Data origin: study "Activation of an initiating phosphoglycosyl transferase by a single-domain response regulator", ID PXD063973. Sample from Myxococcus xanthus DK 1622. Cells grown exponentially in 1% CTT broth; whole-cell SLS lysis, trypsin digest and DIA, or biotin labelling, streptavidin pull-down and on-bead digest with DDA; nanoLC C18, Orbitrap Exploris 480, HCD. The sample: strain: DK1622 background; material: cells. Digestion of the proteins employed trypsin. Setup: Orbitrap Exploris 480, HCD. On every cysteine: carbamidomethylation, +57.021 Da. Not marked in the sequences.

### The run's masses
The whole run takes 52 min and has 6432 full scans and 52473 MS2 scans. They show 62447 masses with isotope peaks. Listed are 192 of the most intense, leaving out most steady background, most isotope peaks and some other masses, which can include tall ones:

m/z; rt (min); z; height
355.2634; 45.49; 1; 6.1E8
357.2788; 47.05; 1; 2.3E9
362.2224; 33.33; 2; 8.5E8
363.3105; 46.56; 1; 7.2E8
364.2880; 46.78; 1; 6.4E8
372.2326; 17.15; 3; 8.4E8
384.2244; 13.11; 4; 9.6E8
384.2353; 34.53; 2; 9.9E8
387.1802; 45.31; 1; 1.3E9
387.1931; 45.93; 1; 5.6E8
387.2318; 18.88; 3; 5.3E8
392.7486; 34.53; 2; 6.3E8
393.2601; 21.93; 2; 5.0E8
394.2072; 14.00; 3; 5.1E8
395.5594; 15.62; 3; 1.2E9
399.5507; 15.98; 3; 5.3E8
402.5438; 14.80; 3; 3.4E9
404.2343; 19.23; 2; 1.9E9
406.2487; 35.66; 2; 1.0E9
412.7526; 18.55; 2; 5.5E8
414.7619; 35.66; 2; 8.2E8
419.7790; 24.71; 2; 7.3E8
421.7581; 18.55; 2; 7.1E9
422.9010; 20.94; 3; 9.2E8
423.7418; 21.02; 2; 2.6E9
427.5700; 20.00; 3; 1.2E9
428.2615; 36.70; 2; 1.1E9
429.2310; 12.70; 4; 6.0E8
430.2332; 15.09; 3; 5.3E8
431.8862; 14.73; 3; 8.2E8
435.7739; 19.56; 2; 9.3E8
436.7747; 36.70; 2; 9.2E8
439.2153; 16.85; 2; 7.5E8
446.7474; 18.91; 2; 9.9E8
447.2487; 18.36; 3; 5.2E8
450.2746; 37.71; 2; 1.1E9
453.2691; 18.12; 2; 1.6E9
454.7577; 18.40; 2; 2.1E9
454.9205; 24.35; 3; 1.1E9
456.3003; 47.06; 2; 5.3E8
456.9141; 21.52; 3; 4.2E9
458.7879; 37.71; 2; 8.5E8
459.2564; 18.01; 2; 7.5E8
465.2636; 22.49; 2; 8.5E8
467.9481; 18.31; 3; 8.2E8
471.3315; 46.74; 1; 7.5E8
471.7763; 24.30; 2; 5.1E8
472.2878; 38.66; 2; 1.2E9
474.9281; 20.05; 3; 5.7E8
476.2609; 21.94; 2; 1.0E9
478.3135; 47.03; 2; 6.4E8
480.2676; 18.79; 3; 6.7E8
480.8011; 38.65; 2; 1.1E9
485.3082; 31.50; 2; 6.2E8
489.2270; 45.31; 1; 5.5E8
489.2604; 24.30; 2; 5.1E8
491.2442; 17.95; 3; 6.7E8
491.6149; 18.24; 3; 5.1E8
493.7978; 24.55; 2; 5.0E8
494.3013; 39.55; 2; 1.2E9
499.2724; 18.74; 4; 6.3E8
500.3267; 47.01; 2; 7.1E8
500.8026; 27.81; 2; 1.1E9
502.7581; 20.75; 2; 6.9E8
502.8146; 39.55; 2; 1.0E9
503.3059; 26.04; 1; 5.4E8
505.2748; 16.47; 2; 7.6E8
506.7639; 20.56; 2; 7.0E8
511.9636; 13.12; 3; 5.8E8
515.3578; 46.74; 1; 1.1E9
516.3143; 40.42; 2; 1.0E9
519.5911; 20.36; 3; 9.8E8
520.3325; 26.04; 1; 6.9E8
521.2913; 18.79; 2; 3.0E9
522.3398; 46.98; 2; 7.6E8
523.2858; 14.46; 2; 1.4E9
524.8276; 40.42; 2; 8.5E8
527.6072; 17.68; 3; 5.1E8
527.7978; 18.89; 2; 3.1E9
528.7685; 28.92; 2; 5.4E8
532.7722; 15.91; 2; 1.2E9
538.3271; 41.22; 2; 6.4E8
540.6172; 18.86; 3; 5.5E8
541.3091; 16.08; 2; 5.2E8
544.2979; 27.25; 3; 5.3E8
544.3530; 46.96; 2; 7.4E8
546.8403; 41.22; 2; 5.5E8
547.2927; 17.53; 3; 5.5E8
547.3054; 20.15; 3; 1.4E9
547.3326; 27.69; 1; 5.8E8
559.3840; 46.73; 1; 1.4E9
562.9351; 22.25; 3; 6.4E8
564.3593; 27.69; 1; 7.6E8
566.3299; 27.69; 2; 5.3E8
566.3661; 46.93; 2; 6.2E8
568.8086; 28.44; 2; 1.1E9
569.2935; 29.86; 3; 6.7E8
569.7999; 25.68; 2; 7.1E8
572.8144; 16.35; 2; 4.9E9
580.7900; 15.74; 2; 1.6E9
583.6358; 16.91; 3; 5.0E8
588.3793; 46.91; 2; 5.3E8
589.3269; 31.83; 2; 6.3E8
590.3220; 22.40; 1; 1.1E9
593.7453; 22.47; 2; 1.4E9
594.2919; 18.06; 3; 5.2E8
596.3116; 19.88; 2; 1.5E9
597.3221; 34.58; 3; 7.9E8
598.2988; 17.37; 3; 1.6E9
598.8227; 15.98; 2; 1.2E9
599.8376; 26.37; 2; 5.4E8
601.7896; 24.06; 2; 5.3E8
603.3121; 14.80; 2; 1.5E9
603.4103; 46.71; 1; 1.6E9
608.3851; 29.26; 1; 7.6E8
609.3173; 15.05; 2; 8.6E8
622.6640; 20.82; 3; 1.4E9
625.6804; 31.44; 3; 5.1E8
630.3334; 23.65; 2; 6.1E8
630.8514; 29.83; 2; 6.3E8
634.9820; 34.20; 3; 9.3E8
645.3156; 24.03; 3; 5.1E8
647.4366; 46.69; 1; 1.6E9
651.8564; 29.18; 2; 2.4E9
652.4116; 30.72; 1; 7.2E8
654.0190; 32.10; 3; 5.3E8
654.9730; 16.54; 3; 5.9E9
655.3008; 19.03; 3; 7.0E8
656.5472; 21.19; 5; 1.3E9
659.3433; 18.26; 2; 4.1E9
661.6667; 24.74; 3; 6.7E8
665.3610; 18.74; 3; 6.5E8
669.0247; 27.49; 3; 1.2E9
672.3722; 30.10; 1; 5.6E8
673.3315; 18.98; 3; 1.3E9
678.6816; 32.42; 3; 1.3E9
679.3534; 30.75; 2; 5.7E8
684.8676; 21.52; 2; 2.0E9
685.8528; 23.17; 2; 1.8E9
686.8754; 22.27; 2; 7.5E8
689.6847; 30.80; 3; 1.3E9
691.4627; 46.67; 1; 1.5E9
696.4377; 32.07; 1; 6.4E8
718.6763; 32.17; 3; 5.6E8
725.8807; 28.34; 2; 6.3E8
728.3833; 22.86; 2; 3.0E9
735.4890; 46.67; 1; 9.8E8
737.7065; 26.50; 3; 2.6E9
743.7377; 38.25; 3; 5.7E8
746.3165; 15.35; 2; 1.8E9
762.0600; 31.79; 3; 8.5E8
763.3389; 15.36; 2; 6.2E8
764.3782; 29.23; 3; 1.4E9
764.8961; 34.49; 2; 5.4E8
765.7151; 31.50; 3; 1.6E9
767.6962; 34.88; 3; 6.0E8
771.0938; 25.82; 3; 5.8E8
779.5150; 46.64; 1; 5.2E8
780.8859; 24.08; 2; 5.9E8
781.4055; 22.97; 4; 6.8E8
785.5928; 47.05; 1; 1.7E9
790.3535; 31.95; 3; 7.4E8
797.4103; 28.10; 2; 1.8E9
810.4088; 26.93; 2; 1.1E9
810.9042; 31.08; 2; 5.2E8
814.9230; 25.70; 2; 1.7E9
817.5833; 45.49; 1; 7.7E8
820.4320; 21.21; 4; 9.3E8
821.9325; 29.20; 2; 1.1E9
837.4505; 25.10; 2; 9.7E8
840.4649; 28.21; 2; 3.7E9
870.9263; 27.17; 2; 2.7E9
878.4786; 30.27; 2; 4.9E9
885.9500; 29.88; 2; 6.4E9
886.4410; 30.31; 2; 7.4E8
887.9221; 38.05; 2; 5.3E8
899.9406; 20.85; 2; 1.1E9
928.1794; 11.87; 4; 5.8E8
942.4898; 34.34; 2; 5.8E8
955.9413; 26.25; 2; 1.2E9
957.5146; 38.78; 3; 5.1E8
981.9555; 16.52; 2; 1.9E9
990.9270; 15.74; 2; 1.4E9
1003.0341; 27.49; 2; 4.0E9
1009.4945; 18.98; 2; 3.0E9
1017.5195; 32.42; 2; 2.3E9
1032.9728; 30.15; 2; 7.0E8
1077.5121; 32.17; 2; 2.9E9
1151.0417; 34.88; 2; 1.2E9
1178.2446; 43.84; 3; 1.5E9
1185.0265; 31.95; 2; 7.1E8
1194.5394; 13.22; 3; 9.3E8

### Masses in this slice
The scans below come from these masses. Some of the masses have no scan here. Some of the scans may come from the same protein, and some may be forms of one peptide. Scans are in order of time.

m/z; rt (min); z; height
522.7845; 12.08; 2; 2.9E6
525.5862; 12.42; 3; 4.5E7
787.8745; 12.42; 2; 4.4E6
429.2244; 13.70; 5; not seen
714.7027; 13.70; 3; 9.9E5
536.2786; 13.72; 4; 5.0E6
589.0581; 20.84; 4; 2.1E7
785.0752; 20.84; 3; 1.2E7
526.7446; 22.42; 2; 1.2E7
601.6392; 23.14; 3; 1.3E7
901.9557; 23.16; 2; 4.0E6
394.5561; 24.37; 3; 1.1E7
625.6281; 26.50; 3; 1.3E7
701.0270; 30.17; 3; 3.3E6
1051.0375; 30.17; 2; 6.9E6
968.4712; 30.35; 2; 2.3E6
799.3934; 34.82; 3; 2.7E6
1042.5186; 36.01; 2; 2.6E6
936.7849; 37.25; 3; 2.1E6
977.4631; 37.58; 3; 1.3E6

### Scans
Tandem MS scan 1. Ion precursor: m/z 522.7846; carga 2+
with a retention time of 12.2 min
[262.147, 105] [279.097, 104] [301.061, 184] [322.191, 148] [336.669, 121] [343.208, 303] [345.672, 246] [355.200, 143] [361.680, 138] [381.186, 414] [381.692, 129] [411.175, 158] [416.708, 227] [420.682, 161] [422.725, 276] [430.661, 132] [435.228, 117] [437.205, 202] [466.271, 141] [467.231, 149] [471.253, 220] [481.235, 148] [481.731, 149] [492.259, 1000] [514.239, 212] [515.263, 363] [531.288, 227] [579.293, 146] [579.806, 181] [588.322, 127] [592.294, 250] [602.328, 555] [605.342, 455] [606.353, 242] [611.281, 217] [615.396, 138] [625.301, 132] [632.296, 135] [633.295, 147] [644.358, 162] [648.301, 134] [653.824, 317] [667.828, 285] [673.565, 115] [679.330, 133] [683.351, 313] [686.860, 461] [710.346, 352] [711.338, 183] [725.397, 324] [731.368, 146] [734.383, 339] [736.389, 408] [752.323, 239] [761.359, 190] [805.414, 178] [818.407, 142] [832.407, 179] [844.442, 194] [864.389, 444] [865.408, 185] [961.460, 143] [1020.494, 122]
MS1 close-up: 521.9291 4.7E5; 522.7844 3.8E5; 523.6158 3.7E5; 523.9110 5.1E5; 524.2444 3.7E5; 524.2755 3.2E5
Plausible peptides: unidentified

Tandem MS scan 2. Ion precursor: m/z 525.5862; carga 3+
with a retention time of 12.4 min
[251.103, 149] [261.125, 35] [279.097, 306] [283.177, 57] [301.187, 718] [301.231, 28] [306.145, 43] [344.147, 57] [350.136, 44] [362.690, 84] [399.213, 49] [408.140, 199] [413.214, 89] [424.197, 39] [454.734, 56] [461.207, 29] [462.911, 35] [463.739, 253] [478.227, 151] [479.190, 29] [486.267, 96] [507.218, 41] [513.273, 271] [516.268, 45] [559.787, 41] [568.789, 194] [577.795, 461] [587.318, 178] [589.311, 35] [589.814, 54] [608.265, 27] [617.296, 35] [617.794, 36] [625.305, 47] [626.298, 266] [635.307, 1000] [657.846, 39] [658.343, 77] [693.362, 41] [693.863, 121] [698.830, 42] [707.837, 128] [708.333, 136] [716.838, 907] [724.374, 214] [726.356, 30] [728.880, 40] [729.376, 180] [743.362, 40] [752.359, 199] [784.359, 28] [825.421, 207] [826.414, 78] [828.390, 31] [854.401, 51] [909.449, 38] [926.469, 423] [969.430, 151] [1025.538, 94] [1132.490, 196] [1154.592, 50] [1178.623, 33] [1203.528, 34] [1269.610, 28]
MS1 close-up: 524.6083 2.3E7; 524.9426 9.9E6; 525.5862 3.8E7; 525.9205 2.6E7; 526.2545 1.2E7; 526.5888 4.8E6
Plausible peptides: {"AAYDEVTTHTGQPGK": 0.99}
Source protein: Phosphatidylserine decarboxylase proenzyme (psd, Q1D614)
Peak identities: 251.103 int. YD-CO | 279.097 int. YD | 283.177 y3-H2O | 301.187 y3 | 306.145 b3 | 344.147 int. DEV | 350.136 int. AYD | 362.690 y7^2 | 408.140 int. YDE | 413.214 y8^2 | 424.197 int. HTGQ | 454.734 y9-H2O^2 | 463.739 y9^2 | 478.227 y13^3 | 486.267 y5 | 513.273 y10^2 | 568.789 y11-H2O^2 | 577.795 y11^2 | 587.318 y6 | 626.298 y12-H2O^2 | 635.307 y12^2 | 707.837 y13-H2O^2 | 708.333 y13-H2O^2 M+1 | 716.838 y13^2 | 724.374 y7 | 752.359 y14^2 | 825.421 y8 | 909.449 y9-NH3 | 926.469 y9 | 1025.538 y10 | 1269.610 y12

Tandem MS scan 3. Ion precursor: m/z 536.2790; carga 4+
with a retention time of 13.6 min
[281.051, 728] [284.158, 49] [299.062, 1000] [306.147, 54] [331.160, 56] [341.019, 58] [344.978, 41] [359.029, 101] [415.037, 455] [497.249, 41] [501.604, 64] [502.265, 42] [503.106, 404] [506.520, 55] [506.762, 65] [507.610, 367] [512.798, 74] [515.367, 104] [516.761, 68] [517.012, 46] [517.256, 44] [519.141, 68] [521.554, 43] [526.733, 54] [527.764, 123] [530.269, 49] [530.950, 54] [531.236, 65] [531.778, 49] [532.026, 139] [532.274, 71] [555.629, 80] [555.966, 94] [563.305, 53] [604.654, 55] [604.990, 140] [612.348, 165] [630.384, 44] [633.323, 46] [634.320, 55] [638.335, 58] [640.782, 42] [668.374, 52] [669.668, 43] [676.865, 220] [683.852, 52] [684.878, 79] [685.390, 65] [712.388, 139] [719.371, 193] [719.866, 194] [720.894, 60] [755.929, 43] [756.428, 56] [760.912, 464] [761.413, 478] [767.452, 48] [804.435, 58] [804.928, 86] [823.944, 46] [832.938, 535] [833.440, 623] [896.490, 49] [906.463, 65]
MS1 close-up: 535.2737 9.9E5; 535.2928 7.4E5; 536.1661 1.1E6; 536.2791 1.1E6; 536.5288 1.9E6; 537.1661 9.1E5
Plausible peptides: {"TQTFGSPAEAQKEHDKLVR": 0.99}
Source protein: WGR domain protein (MXAN_2892, Q1D8C0)
Peak identities: 306.147 int. TFG | 331.160 b3 | 507.610 y13^3 | 512.798 y8^2 | 515.367 y4 | 531.778 p-H2O^4 | 532.026 p-NH3^4 | 532.274 p-NH3^4 M+1 | 555.629 y15^3 | 555.966 y15^3 M+1 | 604.654 y16^3 | 612.348 y10^2 | 630.384 y5 | 638.335 y17^3 | 676.865 y11^2 | 712.388 y12^2 | 760.912 y13^2 | 761.413 y13^2 M+1 | 767.452 y6 | 804.435 y14^2 | 823.944 y15-H2O^2 | 832.938 y15^2 | 833.440 y15^2 M+1 | 896.490 y7 | 906.463 y16^2

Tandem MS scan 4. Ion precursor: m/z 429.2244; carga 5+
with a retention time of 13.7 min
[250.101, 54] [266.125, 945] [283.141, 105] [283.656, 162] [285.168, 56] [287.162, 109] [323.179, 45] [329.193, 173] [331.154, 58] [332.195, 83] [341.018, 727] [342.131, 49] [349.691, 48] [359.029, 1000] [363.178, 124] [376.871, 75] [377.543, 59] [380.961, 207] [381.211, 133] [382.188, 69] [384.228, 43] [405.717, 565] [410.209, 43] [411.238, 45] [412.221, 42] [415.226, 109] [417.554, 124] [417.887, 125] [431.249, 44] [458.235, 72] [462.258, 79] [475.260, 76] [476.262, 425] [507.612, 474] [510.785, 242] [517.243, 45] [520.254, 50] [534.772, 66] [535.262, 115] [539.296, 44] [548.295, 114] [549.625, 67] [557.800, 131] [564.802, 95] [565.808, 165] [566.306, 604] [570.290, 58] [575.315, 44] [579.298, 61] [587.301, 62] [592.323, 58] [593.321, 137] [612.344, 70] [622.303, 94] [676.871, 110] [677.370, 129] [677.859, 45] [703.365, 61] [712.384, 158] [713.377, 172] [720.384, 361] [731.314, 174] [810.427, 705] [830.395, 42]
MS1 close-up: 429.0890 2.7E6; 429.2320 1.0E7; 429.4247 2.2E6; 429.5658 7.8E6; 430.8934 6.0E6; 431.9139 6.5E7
Same neutral mass as scan 3, in a different charge state and at about the same time. The peaks in common include that scan's y10^2, y11^2, y12^2 and y13^3.
Plausible peptides: {"TQTFGSPAEAQKEHDKLVR": 0.90}
Source protein: WGR domain protein (MXAN_2892, Q1D8C0)
Peak identities: 384.228 y6^2 | 475.260 y12^3 | 507.612 y13^3 | 517.243 b5-H2O | 612.344 y10^2 | 676.871 y11^2 | 677.370 y11^2 M+1 | 712.384 y12^2
Probable co-eluting peptide: HQPLPFHPNAK, 3+, precursor 429.23. Ions: 266.125 b2 | 332.195 y3 | 363.178 b3 | 476.262 b4 | 566.306 y5 | 713.377 y6 | 720.384 b6 | 810.427 y7

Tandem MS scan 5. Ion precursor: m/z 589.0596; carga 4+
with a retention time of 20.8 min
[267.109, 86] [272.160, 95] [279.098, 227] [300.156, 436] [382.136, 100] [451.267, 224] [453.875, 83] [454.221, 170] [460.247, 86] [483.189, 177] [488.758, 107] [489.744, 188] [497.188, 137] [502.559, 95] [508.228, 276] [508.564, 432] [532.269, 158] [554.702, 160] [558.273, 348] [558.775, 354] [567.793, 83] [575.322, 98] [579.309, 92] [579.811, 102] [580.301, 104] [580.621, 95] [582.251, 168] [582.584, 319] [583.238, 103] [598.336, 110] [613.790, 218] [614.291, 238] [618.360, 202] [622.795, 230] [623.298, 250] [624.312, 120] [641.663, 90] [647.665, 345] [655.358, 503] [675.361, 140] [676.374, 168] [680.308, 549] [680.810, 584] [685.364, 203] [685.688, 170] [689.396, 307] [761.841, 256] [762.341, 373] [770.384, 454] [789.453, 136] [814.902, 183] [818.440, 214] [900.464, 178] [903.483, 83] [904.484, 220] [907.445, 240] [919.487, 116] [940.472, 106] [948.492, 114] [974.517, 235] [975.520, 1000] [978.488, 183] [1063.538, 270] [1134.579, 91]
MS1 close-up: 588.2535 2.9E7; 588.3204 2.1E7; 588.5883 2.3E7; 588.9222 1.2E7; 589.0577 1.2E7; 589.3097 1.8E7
Plausible peptides: {"GELIAIQHAASQASGTEASDLKR": 0.90}
Source protein: WGR domain protein (MXAN_2892, Q1D8C0)
Peak identities: 272.160 a3 | 300.156 b3 | 460.247 y8^2 | 488.758 y9^2 | 532.269 y10^2 | 567.793 y11^2 | 618.360 y5 | 647.665 y19^3 | 685.364 y20^3 | 689.396 y6 | 814.902 y16^2 | 818.440 y7 | 919.487 y8 | 1063.538 y10 | 1134.579 y11

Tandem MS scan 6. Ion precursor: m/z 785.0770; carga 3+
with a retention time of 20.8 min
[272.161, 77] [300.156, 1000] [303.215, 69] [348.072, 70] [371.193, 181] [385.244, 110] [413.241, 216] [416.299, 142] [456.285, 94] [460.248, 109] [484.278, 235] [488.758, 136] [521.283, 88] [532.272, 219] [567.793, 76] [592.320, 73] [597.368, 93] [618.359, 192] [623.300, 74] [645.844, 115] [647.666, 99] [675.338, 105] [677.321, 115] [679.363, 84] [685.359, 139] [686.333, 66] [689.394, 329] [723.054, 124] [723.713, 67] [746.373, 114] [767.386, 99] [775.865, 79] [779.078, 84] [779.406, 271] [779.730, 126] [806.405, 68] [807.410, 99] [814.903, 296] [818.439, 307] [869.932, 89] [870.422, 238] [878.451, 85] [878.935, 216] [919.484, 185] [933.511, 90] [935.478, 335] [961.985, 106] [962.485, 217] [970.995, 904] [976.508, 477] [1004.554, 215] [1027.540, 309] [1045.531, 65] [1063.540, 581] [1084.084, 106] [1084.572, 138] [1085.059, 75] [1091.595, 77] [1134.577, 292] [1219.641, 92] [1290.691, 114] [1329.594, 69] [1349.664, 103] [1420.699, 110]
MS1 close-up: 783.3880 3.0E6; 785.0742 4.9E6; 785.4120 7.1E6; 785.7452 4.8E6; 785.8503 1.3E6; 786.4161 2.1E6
The same neutral mass as scan 5, in a different charge state and at about the same time. Shared peaks include that scan's y8^2, y9^2, y10, y10^2, y11, y11^2, y16^2 and y20^3.
Plausible peptides: {"GELIAIQHAASQASGTEASDLKR": 0.99}
Source protein: WGR domain protein (MXAN_2892, Q1D8C0)
Peak identities: 272.161 a3 | 300.156 b3 | 303.215 y2 | 385.244 a4 | 413.241 b4 | 416.299 y3 | 456.285 a5 | 460.248 y8^2 | 484.278 b5 | 488.758 y9^2 | 532.272 y10^2 | 567.793 y11^2 | 597.368 b6 | 618.359 y5 | 645.844 b13^2 | 675.338 y13^2 | 685.359 y20^3 | 689.394 y6 | 723.054 y21^3 | 746.373 y15^2 | 779.078 p-H2O^3 | 779.406 p-NH3^3 | 814.903 y16^2 | 818.439 y7 | 869.932 y17-H2O^2 | 870.422 y17-NH3^2 | 878.935 y17^2 | 919.484 y8 | 933.511 b9 | 935.478 y18^2 | 961.985 y19-H2O^2 | 962.485 y19-NH3^2 | 970.995 y19^2 | 976.508 y9 | 1004.554 b10 | 1027.540 y20^2 | 1045.531 y10-H2O | 1063.540 y10 | 1084.084 y21^2 | 1091.595 b11 | 1134.577 y11 | 1219.641 b12 | 1290.691 b13 | 1349.664 y13 | 1420.699 y14

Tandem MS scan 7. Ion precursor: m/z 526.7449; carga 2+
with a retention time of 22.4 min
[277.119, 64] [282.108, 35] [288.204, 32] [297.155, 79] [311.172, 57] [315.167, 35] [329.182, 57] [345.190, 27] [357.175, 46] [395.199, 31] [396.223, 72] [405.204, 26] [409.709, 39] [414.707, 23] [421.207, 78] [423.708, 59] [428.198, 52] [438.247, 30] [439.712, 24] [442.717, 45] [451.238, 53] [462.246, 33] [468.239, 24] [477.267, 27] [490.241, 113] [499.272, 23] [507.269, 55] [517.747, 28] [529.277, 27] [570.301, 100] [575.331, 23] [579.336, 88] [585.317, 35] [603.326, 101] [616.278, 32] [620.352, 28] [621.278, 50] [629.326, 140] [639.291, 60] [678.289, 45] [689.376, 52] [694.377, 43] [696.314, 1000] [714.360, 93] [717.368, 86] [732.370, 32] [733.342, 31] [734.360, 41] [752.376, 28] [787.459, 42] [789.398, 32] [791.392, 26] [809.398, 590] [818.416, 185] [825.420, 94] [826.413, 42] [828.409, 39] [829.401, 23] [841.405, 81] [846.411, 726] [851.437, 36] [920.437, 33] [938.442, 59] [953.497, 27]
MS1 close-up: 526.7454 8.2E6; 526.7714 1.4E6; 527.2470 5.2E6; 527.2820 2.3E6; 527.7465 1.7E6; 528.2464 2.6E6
Plausible peptides: {"GGELGRFEMG": 0.99}
Source protein: Phosphatidylserine decarboxylase proenzyme (psd, Q1D614)
Peak identities: 277.119 int. FE | 329.182 a4 | 357.175 b4 | 405.204 y7^2 | 414.707 b8-H2O^2 | 423.708 b8^2 | 490.241 int. GRFE | 570.301 b6 | 621.278 y5-H2O | 639.291 y5 | 689.376 a7 | 696.314 y6 | 717.368 b7 | 791.392 y7-H2O | 809.398 y7 | 818.416 a8 | 846.411 b8 | 920.437 y8-H2O | 938.442 y8

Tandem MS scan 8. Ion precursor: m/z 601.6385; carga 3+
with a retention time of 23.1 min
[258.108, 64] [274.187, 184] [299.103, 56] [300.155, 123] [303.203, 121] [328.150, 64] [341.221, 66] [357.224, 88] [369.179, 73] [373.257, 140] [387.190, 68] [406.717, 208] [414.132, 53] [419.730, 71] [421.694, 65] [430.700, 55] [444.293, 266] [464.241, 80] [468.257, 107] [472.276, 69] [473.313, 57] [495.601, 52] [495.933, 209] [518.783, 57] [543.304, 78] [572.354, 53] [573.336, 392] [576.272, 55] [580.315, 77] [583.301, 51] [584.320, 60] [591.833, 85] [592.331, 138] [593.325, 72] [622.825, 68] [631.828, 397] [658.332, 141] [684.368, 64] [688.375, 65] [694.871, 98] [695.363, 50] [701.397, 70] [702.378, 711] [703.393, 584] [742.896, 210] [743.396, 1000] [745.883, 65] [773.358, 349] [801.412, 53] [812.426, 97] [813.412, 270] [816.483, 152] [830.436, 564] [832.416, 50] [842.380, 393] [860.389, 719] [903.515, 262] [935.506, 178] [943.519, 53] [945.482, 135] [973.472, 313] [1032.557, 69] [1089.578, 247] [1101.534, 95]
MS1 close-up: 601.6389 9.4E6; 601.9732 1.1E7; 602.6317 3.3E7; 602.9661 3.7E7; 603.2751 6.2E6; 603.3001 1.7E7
Plausible peptides: {"RVTWDDSLQEEAVVR": 0.99}
Source protein: Phosphatidylserine decarboxylase proenzyme (psd, Q1D614)
Peak identities: 258.108 int. QE | 274.187 y2 | 300.155 int. EAV | 357.224 b3 | 373.257 y3 | 406.717 y7-H2O^2 | 421.694 b7-H2O^2 | 430.700 b7^2 | 444.293 y4 | 543.304 b4 | 573.336 y5 | 658.332 b5 | 684.368 y6-H2O | 702.378 y6 | 773.358 b6 | 812.426 y7-H2O | 813.412 y7-NH3 | 830.436 y7 | 842.380 b7-H2O | 860.389 b7 | 943.519 y8 | 945.482 a8 | 973.472 b8 | 1101.534 b9

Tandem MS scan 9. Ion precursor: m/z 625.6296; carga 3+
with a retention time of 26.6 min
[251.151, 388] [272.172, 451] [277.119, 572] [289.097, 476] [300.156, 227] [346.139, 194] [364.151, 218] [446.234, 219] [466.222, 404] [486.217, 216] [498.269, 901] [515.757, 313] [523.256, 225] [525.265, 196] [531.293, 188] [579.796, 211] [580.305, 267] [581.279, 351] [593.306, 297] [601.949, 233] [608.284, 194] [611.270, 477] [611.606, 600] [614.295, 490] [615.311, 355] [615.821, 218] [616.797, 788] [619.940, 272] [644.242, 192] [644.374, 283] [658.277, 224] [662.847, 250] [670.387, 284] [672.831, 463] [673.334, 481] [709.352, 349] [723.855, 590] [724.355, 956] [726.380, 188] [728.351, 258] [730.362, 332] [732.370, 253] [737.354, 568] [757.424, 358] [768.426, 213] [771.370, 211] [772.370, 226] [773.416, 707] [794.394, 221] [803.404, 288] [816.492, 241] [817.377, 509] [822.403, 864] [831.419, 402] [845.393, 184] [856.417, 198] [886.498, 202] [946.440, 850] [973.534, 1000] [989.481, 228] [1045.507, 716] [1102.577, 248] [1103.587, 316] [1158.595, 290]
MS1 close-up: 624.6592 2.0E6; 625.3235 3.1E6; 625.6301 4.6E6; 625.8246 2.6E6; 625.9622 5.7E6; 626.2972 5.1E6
Plausible peptides: {"ACGLEDALVESHFAEAR": 0.99}
Source protein: Haloacid dehalogenase-like hydrolase (MXAN_2665, Q1D8Y9)
Peak identities: 289.097 b3 | 300.156 int. GLE | 446.234 y4 | 523.256 y9^2 | 579.796 y10^2 | 593.306 y5 | 601.949 y16^3 | 615.311 y11^2 | 672.831 y12^2 | 673.334 y12^2 M+1 | 728.351 y13-H2O^2 | 730.362 y6 | 737.354 y13^2 | 822.403 y15^2 | 946.440 y8 | 1045.507 y9 | 1158.595 y10

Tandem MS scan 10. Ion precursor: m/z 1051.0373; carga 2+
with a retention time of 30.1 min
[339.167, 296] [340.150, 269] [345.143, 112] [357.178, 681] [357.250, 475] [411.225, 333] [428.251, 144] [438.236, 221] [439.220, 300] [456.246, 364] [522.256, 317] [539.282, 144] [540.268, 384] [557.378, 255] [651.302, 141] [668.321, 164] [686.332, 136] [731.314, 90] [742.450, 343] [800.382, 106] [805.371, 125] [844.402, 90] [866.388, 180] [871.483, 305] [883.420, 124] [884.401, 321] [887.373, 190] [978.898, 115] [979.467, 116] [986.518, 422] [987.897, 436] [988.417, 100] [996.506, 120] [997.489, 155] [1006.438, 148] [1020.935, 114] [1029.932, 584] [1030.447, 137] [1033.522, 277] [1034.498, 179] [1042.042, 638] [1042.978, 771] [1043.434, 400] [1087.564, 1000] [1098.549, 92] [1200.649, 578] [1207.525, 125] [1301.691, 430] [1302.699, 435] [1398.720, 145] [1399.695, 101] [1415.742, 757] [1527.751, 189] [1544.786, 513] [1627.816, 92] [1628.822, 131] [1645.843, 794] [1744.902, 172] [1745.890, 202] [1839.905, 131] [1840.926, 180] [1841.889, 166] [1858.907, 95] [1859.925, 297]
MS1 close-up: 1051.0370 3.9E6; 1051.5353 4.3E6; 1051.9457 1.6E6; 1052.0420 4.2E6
Plausible peptides: {"QLDVTENTLTDEGQSLLPK": 0.99}
Source protein: WGR domain protein (MXAN_2892, Q1D8C0)
Peak identities: 339.167 b3-H2O | 340.150 b3-NH3 | 345.143 int. TEN | 357.178 b3 | 357.250 y3 | 428.251 a4 | 438.236 b4-H2O | 439.220 b4-NH3 | 456.246 b4 | 539.282 b5-H2O | 540.268 b5-NH3 | 668.321 b6-H2O | 686.332 b6 | 742.450 y7 | 800.382 b7 | 871.483 y8 | 883.420 b8-H2O | 884.401 b8-NH3 | 986.518 y9 | 996.506 b9-H2O | 997.489 b9-NH3 | 1042.042 p-H2O^2 | 1087.564 y10 | 1200.649 y11 | 1301.691 y12 | 1302.699 y12 M+1 | 1398.720 y13-NH3 | 1415.742 y13 | 1527.751 y14-NH3 | 1544.786 y14 | 1627.816 y15-H2O | 1628.822 y15-H2O M+1 | 1645.843 y15 | 1744.902 y16 | 1745.890 y16 M+1 | 1839.905 b17-H2O | 1859.925 y17

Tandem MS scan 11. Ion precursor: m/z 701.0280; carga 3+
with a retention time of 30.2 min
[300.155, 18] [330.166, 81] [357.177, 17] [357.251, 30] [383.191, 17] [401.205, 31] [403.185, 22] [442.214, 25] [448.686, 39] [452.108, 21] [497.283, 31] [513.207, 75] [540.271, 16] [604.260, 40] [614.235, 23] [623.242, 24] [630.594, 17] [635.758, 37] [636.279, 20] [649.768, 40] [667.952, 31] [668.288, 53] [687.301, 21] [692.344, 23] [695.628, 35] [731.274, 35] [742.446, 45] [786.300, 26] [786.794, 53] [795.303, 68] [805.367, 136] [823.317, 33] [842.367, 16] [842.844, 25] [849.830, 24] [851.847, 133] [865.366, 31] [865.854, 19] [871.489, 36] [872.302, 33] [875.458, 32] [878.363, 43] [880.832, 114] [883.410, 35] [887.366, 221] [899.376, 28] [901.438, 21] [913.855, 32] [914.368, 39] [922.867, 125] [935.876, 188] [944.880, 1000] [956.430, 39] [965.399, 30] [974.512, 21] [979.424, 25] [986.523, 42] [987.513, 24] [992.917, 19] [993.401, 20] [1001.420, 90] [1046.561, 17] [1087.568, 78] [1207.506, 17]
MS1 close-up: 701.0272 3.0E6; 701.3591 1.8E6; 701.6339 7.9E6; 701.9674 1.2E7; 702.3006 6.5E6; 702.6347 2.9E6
The same neutral mass as scan 10, at another charge and at about the same time. Shared peaks include scan 10's b3, y3, y7, y8, y9 and y10.
Plausible peptides: {"QLDVTENTLTDEGQSLLPK": 0.90}
Source protein: WGR domain protein (MXAN_2892, Q1D8C0)
Peak identities: 357.177 b3 | 357.251 y3 | 540.271 b5-NH3 | 742.446 y7 | 871.489 y8 | 883.410 b8-H2O | 901.438 b8 | 986.523 y9 | 1087.568 y10

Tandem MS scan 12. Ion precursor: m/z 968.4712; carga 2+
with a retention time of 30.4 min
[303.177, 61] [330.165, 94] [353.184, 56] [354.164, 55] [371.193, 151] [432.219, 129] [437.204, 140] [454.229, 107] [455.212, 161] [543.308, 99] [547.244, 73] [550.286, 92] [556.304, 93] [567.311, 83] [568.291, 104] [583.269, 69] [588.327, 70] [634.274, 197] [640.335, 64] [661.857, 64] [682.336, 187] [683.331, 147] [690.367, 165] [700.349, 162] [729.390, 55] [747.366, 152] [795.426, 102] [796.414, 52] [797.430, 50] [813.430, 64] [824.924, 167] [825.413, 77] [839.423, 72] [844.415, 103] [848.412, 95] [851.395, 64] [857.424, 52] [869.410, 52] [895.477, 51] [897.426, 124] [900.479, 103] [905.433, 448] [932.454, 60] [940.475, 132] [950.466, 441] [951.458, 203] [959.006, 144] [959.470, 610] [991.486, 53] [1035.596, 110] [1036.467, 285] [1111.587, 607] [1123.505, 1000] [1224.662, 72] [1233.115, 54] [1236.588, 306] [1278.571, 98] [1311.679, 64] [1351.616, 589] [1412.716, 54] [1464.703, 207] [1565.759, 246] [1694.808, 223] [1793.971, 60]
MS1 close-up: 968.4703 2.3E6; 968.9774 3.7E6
Plausible peptides: {"QLETLDISMGTLSDEGAR": 0.99}
Source protein: WGR domain protein (MXAN_2892, Q1D8C0)
Peak identities: 303.177 y3 | 330.165 int. TLD | 353.184 b3-H2O | 354.164 b3-NH3 | 371.193 b3 | 432.219 y4 | 454.229 b4-H2O | 455.212 b4-NH3 | 547.244 y5 | 567.311 b5-H2O | 568.291 b5-NH3 | 634.274 y6 | 682.336 b6-H2O | 683.331 b6-NH3 | 700.349 b6 | 747.366 y7 | 795.426 b7-H2O | 796.414 b7-NH3 | 813.430 b7 | 848.412 y8 | 900.479 b8 | 905.433 y9 | 959.470 p-H2O^2 | 1036.467 y10 | 1123.505 y11 | 1236.588 y12 | 1351.616 y13 | 1464.703 y14 | 1565.759 y15 | 1694.808 y16

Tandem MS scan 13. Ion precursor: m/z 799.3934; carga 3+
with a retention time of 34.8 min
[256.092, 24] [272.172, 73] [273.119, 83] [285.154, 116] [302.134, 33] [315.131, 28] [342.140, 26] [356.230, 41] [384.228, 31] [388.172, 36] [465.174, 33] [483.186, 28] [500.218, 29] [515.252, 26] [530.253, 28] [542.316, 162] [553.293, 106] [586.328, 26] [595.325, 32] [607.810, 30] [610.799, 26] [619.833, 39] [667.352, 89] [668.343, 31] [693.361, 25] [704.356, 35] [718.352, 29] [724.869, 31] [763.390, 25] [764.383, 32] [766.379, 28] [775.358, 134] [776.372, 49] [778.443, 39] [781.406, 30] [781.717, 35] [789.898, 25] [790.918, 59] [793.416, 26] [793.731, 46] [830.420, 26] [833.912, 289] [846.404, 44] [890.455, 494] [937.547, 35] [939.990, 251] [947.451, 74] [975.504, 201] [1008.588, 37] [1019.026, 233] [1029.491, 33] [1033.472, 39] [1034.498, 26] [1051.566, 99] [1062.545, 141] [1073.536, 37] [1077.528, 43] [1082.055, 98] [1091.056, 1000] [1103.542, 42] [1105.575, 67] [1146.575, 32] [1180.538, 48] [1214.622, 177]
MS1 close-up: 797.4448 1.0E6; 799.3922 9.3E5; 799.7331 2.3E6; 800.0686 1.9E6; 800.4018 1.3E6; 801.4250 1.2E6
Plausible peptides: {"SQGSSAVLAFDLDSTLFDNRPR": 0.90}
Source protein: Haloacid dehalogenase-like hydrolase (MXAN_2665, Q1D8Y9)
Peak identities: 256.092 b3-NH3 | 272.172 y2 | 273.119 b3 | 342.140 b4-H2O | 542.316 y4 | 553.293 y9^2 | 610.799 y10^2 | 667.352 y11^2 | 724.869 y12^2 | 793.731 p-NH3^3 | 833.912 y14^2 | 890.455 y15^2 | 939.990 y16^2 | 975.504 y17^2 | 1019.026 y18^2 | 1062.545 y19^2 | 1082.055 y20-H2O^2 | 1091.056 y20^2 | 1105.575 y9 | 1146.575 y21-NH3^2
Probable co-eluting peptide: GLNVYCIYVAIGQK, 2+, precursor 799.42. Ions: 285.154 b3 | 384.228 b4 | 778.443 y7 | 1051.566 y9 | 1214.622 y10

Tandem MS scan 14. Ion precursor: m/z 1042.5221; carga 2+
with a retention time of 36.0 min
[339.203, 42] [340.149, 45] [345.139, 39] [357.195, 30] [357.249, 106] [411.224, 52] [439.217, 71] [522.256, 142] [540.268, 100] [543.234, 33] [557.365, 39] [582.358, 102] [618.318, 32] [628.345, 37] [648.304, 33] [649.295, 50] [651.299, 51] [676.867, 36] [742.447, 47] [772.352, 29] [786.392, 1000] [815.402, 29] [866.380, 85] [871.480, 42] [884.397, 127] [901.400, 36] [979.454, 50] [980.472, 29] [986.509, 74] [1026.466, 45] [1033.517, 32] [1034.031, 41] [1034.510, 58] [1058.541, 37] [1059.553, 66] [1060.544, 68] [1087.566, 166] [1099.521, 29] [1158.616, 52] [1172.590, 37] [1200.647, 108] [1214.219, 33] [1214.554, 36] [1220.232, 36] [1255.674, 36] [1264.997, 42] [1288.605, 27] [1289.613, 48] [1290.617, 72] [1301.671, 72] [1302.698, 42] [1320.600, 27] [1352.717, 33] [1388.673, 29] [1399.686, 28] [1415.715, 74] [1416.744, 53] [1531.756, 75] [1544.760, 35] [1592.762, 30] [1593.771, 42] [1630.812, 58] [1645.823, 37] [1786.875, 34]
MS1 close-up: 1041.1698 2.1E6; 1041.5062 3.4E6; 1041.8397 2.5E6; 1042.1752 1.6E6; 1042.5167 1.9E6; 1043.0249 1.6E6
Relative to scan 10, this peptide measures about 17.03 Da lighter. Shared peaks include that scan's y8, y9, y10, y11, y12, y13, y14 and y15. Shifted by that mass: scan 10's b3 to 340.149, b4 to 439.217.
Plausible peptides: {"[-17.0265]-QLDVTENTLTDEGQSLLPK": 0.99}
Source protein: WGR domain protein (MXAN_2892, Q1D8C0)
Peak identities: 340.149 b3 | 345.139 int. TEN | 357.249 y3 | 411.224 a4 | 439.217 b4 | 522.256 b5-H2O | 540.268 b5 | 557.365 y5 | 651.299 b6-H2O | 742.447 y7 | 866.380 b8-H2O | 871.480 y8 | 884.397 b8 | 979.454 b9-H2O | 980.472 b9-NH3 | 986.509 y9 | 1033.517 p-H2O^2 | 1087.566 y10 | 1200.647 y11 | 1301.671 y12 | 1415.715 y13 | 1544.760 y14 | 1645.823 y15

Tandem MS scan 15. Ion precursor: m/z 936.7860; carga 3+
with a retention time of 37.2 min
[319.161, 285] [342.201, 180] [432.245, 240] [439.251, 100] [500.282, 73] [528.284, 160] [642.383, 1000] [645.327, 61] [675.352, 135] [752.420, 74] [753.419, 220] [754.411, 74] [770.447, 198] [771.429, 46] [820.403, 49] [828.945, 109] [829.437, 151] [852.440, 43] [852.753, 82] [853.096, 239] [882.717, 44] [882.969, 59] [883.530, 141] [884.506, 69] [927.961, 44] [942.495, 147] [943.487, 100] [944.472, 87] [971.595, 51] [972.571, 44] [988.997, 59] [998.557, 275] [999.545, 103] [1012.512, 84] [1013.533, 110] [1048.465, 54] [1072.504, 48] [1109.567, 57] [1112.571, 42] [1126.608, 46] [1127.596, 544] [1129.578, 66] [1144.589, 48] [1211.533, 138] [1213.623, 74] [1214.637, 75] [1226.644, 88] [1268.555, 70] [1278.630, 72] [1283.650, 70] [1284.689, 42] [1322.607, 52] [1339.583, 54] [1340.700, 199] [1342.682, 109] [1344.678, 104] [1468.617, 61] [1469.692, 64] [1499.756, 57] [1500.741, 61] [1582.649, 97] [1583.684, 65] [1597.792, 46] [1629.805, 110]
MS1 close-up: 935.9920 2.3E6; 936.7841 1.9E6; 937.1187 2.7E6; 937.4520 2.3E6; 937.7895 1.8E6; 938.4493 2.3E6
Plausible peptides: {"LEVWFGSDNYGAEGGVEDIQPILDGK": 0.99}
Source protein: WGR domain protein (MXAN_2892, Q1D8C0)
Peak identities: 319.161 y3 | 342.201 b3 | 432.245 y4 | 500.282 a4 | 528.284 b4 | 642.383 y6 | 675.352 b5 | 752.420 y7-H2O | 753.419 y7-NH3 | 770.447 y7 | 883.530 y8 | 998.557 y9 | 1048.465 b9 | 1109.567 y10-H2O | 1127.596 y10 | 1211.533 b10 | 1226.644 y11 | 1268.555 b11 | 1339.583 b12 | 1340.700 y13 | 1468.617 b13 | 1597.792 y16

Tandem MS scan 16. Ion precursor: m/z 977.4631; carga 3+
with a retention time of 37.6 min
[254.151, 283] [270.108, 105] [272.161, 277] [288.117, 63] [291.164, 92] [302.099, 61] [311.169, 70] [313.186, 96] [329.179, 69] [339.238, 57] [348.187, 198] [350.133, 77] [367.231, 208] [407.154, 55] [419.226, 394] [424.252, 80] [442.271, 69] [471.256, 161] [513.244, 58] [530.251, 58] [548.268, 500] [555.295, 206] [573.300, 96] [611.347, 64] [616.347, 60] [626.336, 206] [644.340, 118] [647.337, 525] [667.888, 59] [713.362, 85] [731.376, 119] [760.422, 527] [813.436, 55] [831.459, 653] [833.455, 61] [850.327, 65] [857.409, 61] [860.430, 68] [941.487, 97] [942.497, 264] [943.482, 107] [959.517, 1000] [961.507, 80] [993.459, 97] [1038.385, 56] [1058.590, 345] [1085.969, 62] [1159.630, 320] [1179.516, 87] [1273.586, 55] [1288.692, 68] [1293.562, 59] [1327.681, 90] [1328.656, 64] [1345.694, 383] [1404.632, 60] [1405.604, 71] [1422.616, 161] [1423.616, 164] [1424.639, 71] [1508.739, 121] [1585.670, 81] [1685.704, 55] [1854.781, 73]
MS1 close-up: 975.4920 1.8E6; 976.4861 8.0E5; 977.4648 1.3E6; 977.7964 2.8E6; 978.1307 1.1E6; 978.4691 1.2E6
Plausible peptides: {"GLTIGMASFDGENEYGETVQALVEAGGSK": 0.99}
Source protein: WGR domain protein (MXAN_2892, Q1D8C0)
Peak identities: 254.151 b3-H2O | 270.108 int. GET-H2O | 272.161 b3 | 288.117 int. GET | 291.164 y3 | 302.099 int. DGE | 311.169 int. TVQ-H2O | 313.186 int. QAL | 329.179 int. TVQ | 348.187 y4 | 350.133 int. SFD | 367.231 b4-H2O | 407.154 int. NEY | 419.226 y5 | 424.252 b5-H2O | 442.271 b5 | 471.256 y10-H2O^2 | 530.251 y6-H2O | 548.268 y6 | 555.295 b6-H2O | 573.300 b6 | 616.347 a7 | 626.336 b7-H2O | 644.340 b7 | 647.337 y7 | 713.362 b8-H2O | 731.376 b8 | 760.422 y8 | 813.436 y9-H2O | 831.459 y9 | 860.430 b9-H2O | 941.487 y10-H2O | 942.497 y10-NH3 | 959.517 y10 | 993.459 b10 | 1058.590 y11 | 1159.630 y12 | 1179.516 b12 | 1273.586 y25^2 | 1288.692 y13 | 1293.562 b13 | 1327.681 y14-H2O | 1328.656 y14-NH3 | 1345.694 y14 | 1404.632 b14-H2O | 1405.604 b14-NH3 | 1422.616 b14 | 1423.616 b14 M+1 | 1508.739 y15 | 1585.670 b15 | 1854.781 b18-H2O

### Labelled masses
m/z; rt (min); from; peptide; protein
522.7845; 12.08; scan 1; unassigned; -
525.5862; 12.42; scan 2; AAYDEVTTHTGQPGK; psd
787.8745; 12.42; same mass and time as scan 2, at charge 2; AAYDEVTTHTGQPGK; psd
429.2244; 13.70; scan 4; TQTFGSPAEAQKEHDKLVR; WGR domain protein (Q1D8C0)
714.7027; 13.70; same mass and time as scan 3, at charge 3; TQTFGSPAEAQKEHDKLVR; WGR domain protein (Q1D8C0)
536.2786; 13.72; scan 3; TQTFGSPAEAQKEHDKLVR; WGR domain protein (Q1D8C0)
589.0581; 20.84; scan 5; GELIAIQHAASQASGTEASDLKR; WGR domain protein (Q1D8C0)
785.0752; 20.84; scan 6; GELIAIQHAASQASGTEASDLKR; WGR domain protein (Q1D8C0)
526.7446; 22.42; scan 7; GGELGRFEMG; psd
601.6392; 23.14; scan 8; RVTWDDSLQEEAVVR; psd
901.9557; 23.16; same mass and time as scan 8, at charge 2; RVTWDDSLQEEAVVR; psd
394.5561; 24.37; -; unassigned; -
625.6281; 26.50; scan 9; ACGLEDALVESHFAEAR; Haloacid dehalogenase-like hydrolase (Q1D8Y9)
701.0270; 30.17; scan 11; QLDVTENTLTDEGQSLLPK; WGR domain protein (Q1D8C0)
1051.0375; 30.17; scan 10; QLDVTENTLTDEGQSLLPK; WGR domain protein (Q1D8C0)
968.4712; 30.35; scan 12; QLETLDISMGTLSDEGAR; WGR domain protein (Q1D8C0)
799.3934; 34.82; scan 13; SQGSSAVLAFDLDSTLFDNRPR; Haloacid dehalogenase-like hydrolase (Q1D8Y9)
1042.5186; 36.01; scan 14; [-17.0265]-QLDVTENTLTDEGQSLLPK; WGR domain protein (Q1D8C0)
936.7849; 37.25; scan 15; LEVWFGSDNYGAEGGVEDIQPILDGK; WGR domain protein (Q1D8C0)
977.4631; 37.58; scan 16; GLTIGMASFDGENEYGETVQALVEAGGSK; WGR domain protein (Q1D8C0)

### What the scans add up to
- Scans 2, 7 and 8: 3 peptides of Phosphatidylserine decarboxylase proenzyme (psd, Q1D614). These scans cover residues 210-224, 237-246 and 257-271 of its 280 residues.
- Scans 3, 4, 5, 6, 10, 11, 12, 14, 15 and 16: 6 peptides of WGR domain protein (MXAN_2892, Q1D8C0). These scans cover residues 39-57, 118-140, 209-237, 322-347, 378-395 and 409-427 of its 451 residues.
- Scans 9 and 13: 2 peptides of Haloacid dehalogenase-like hydrolase (MXAN_2665, Q1D8Y9). These scans cover residues 27-48 and 85-101 of its 248 residues.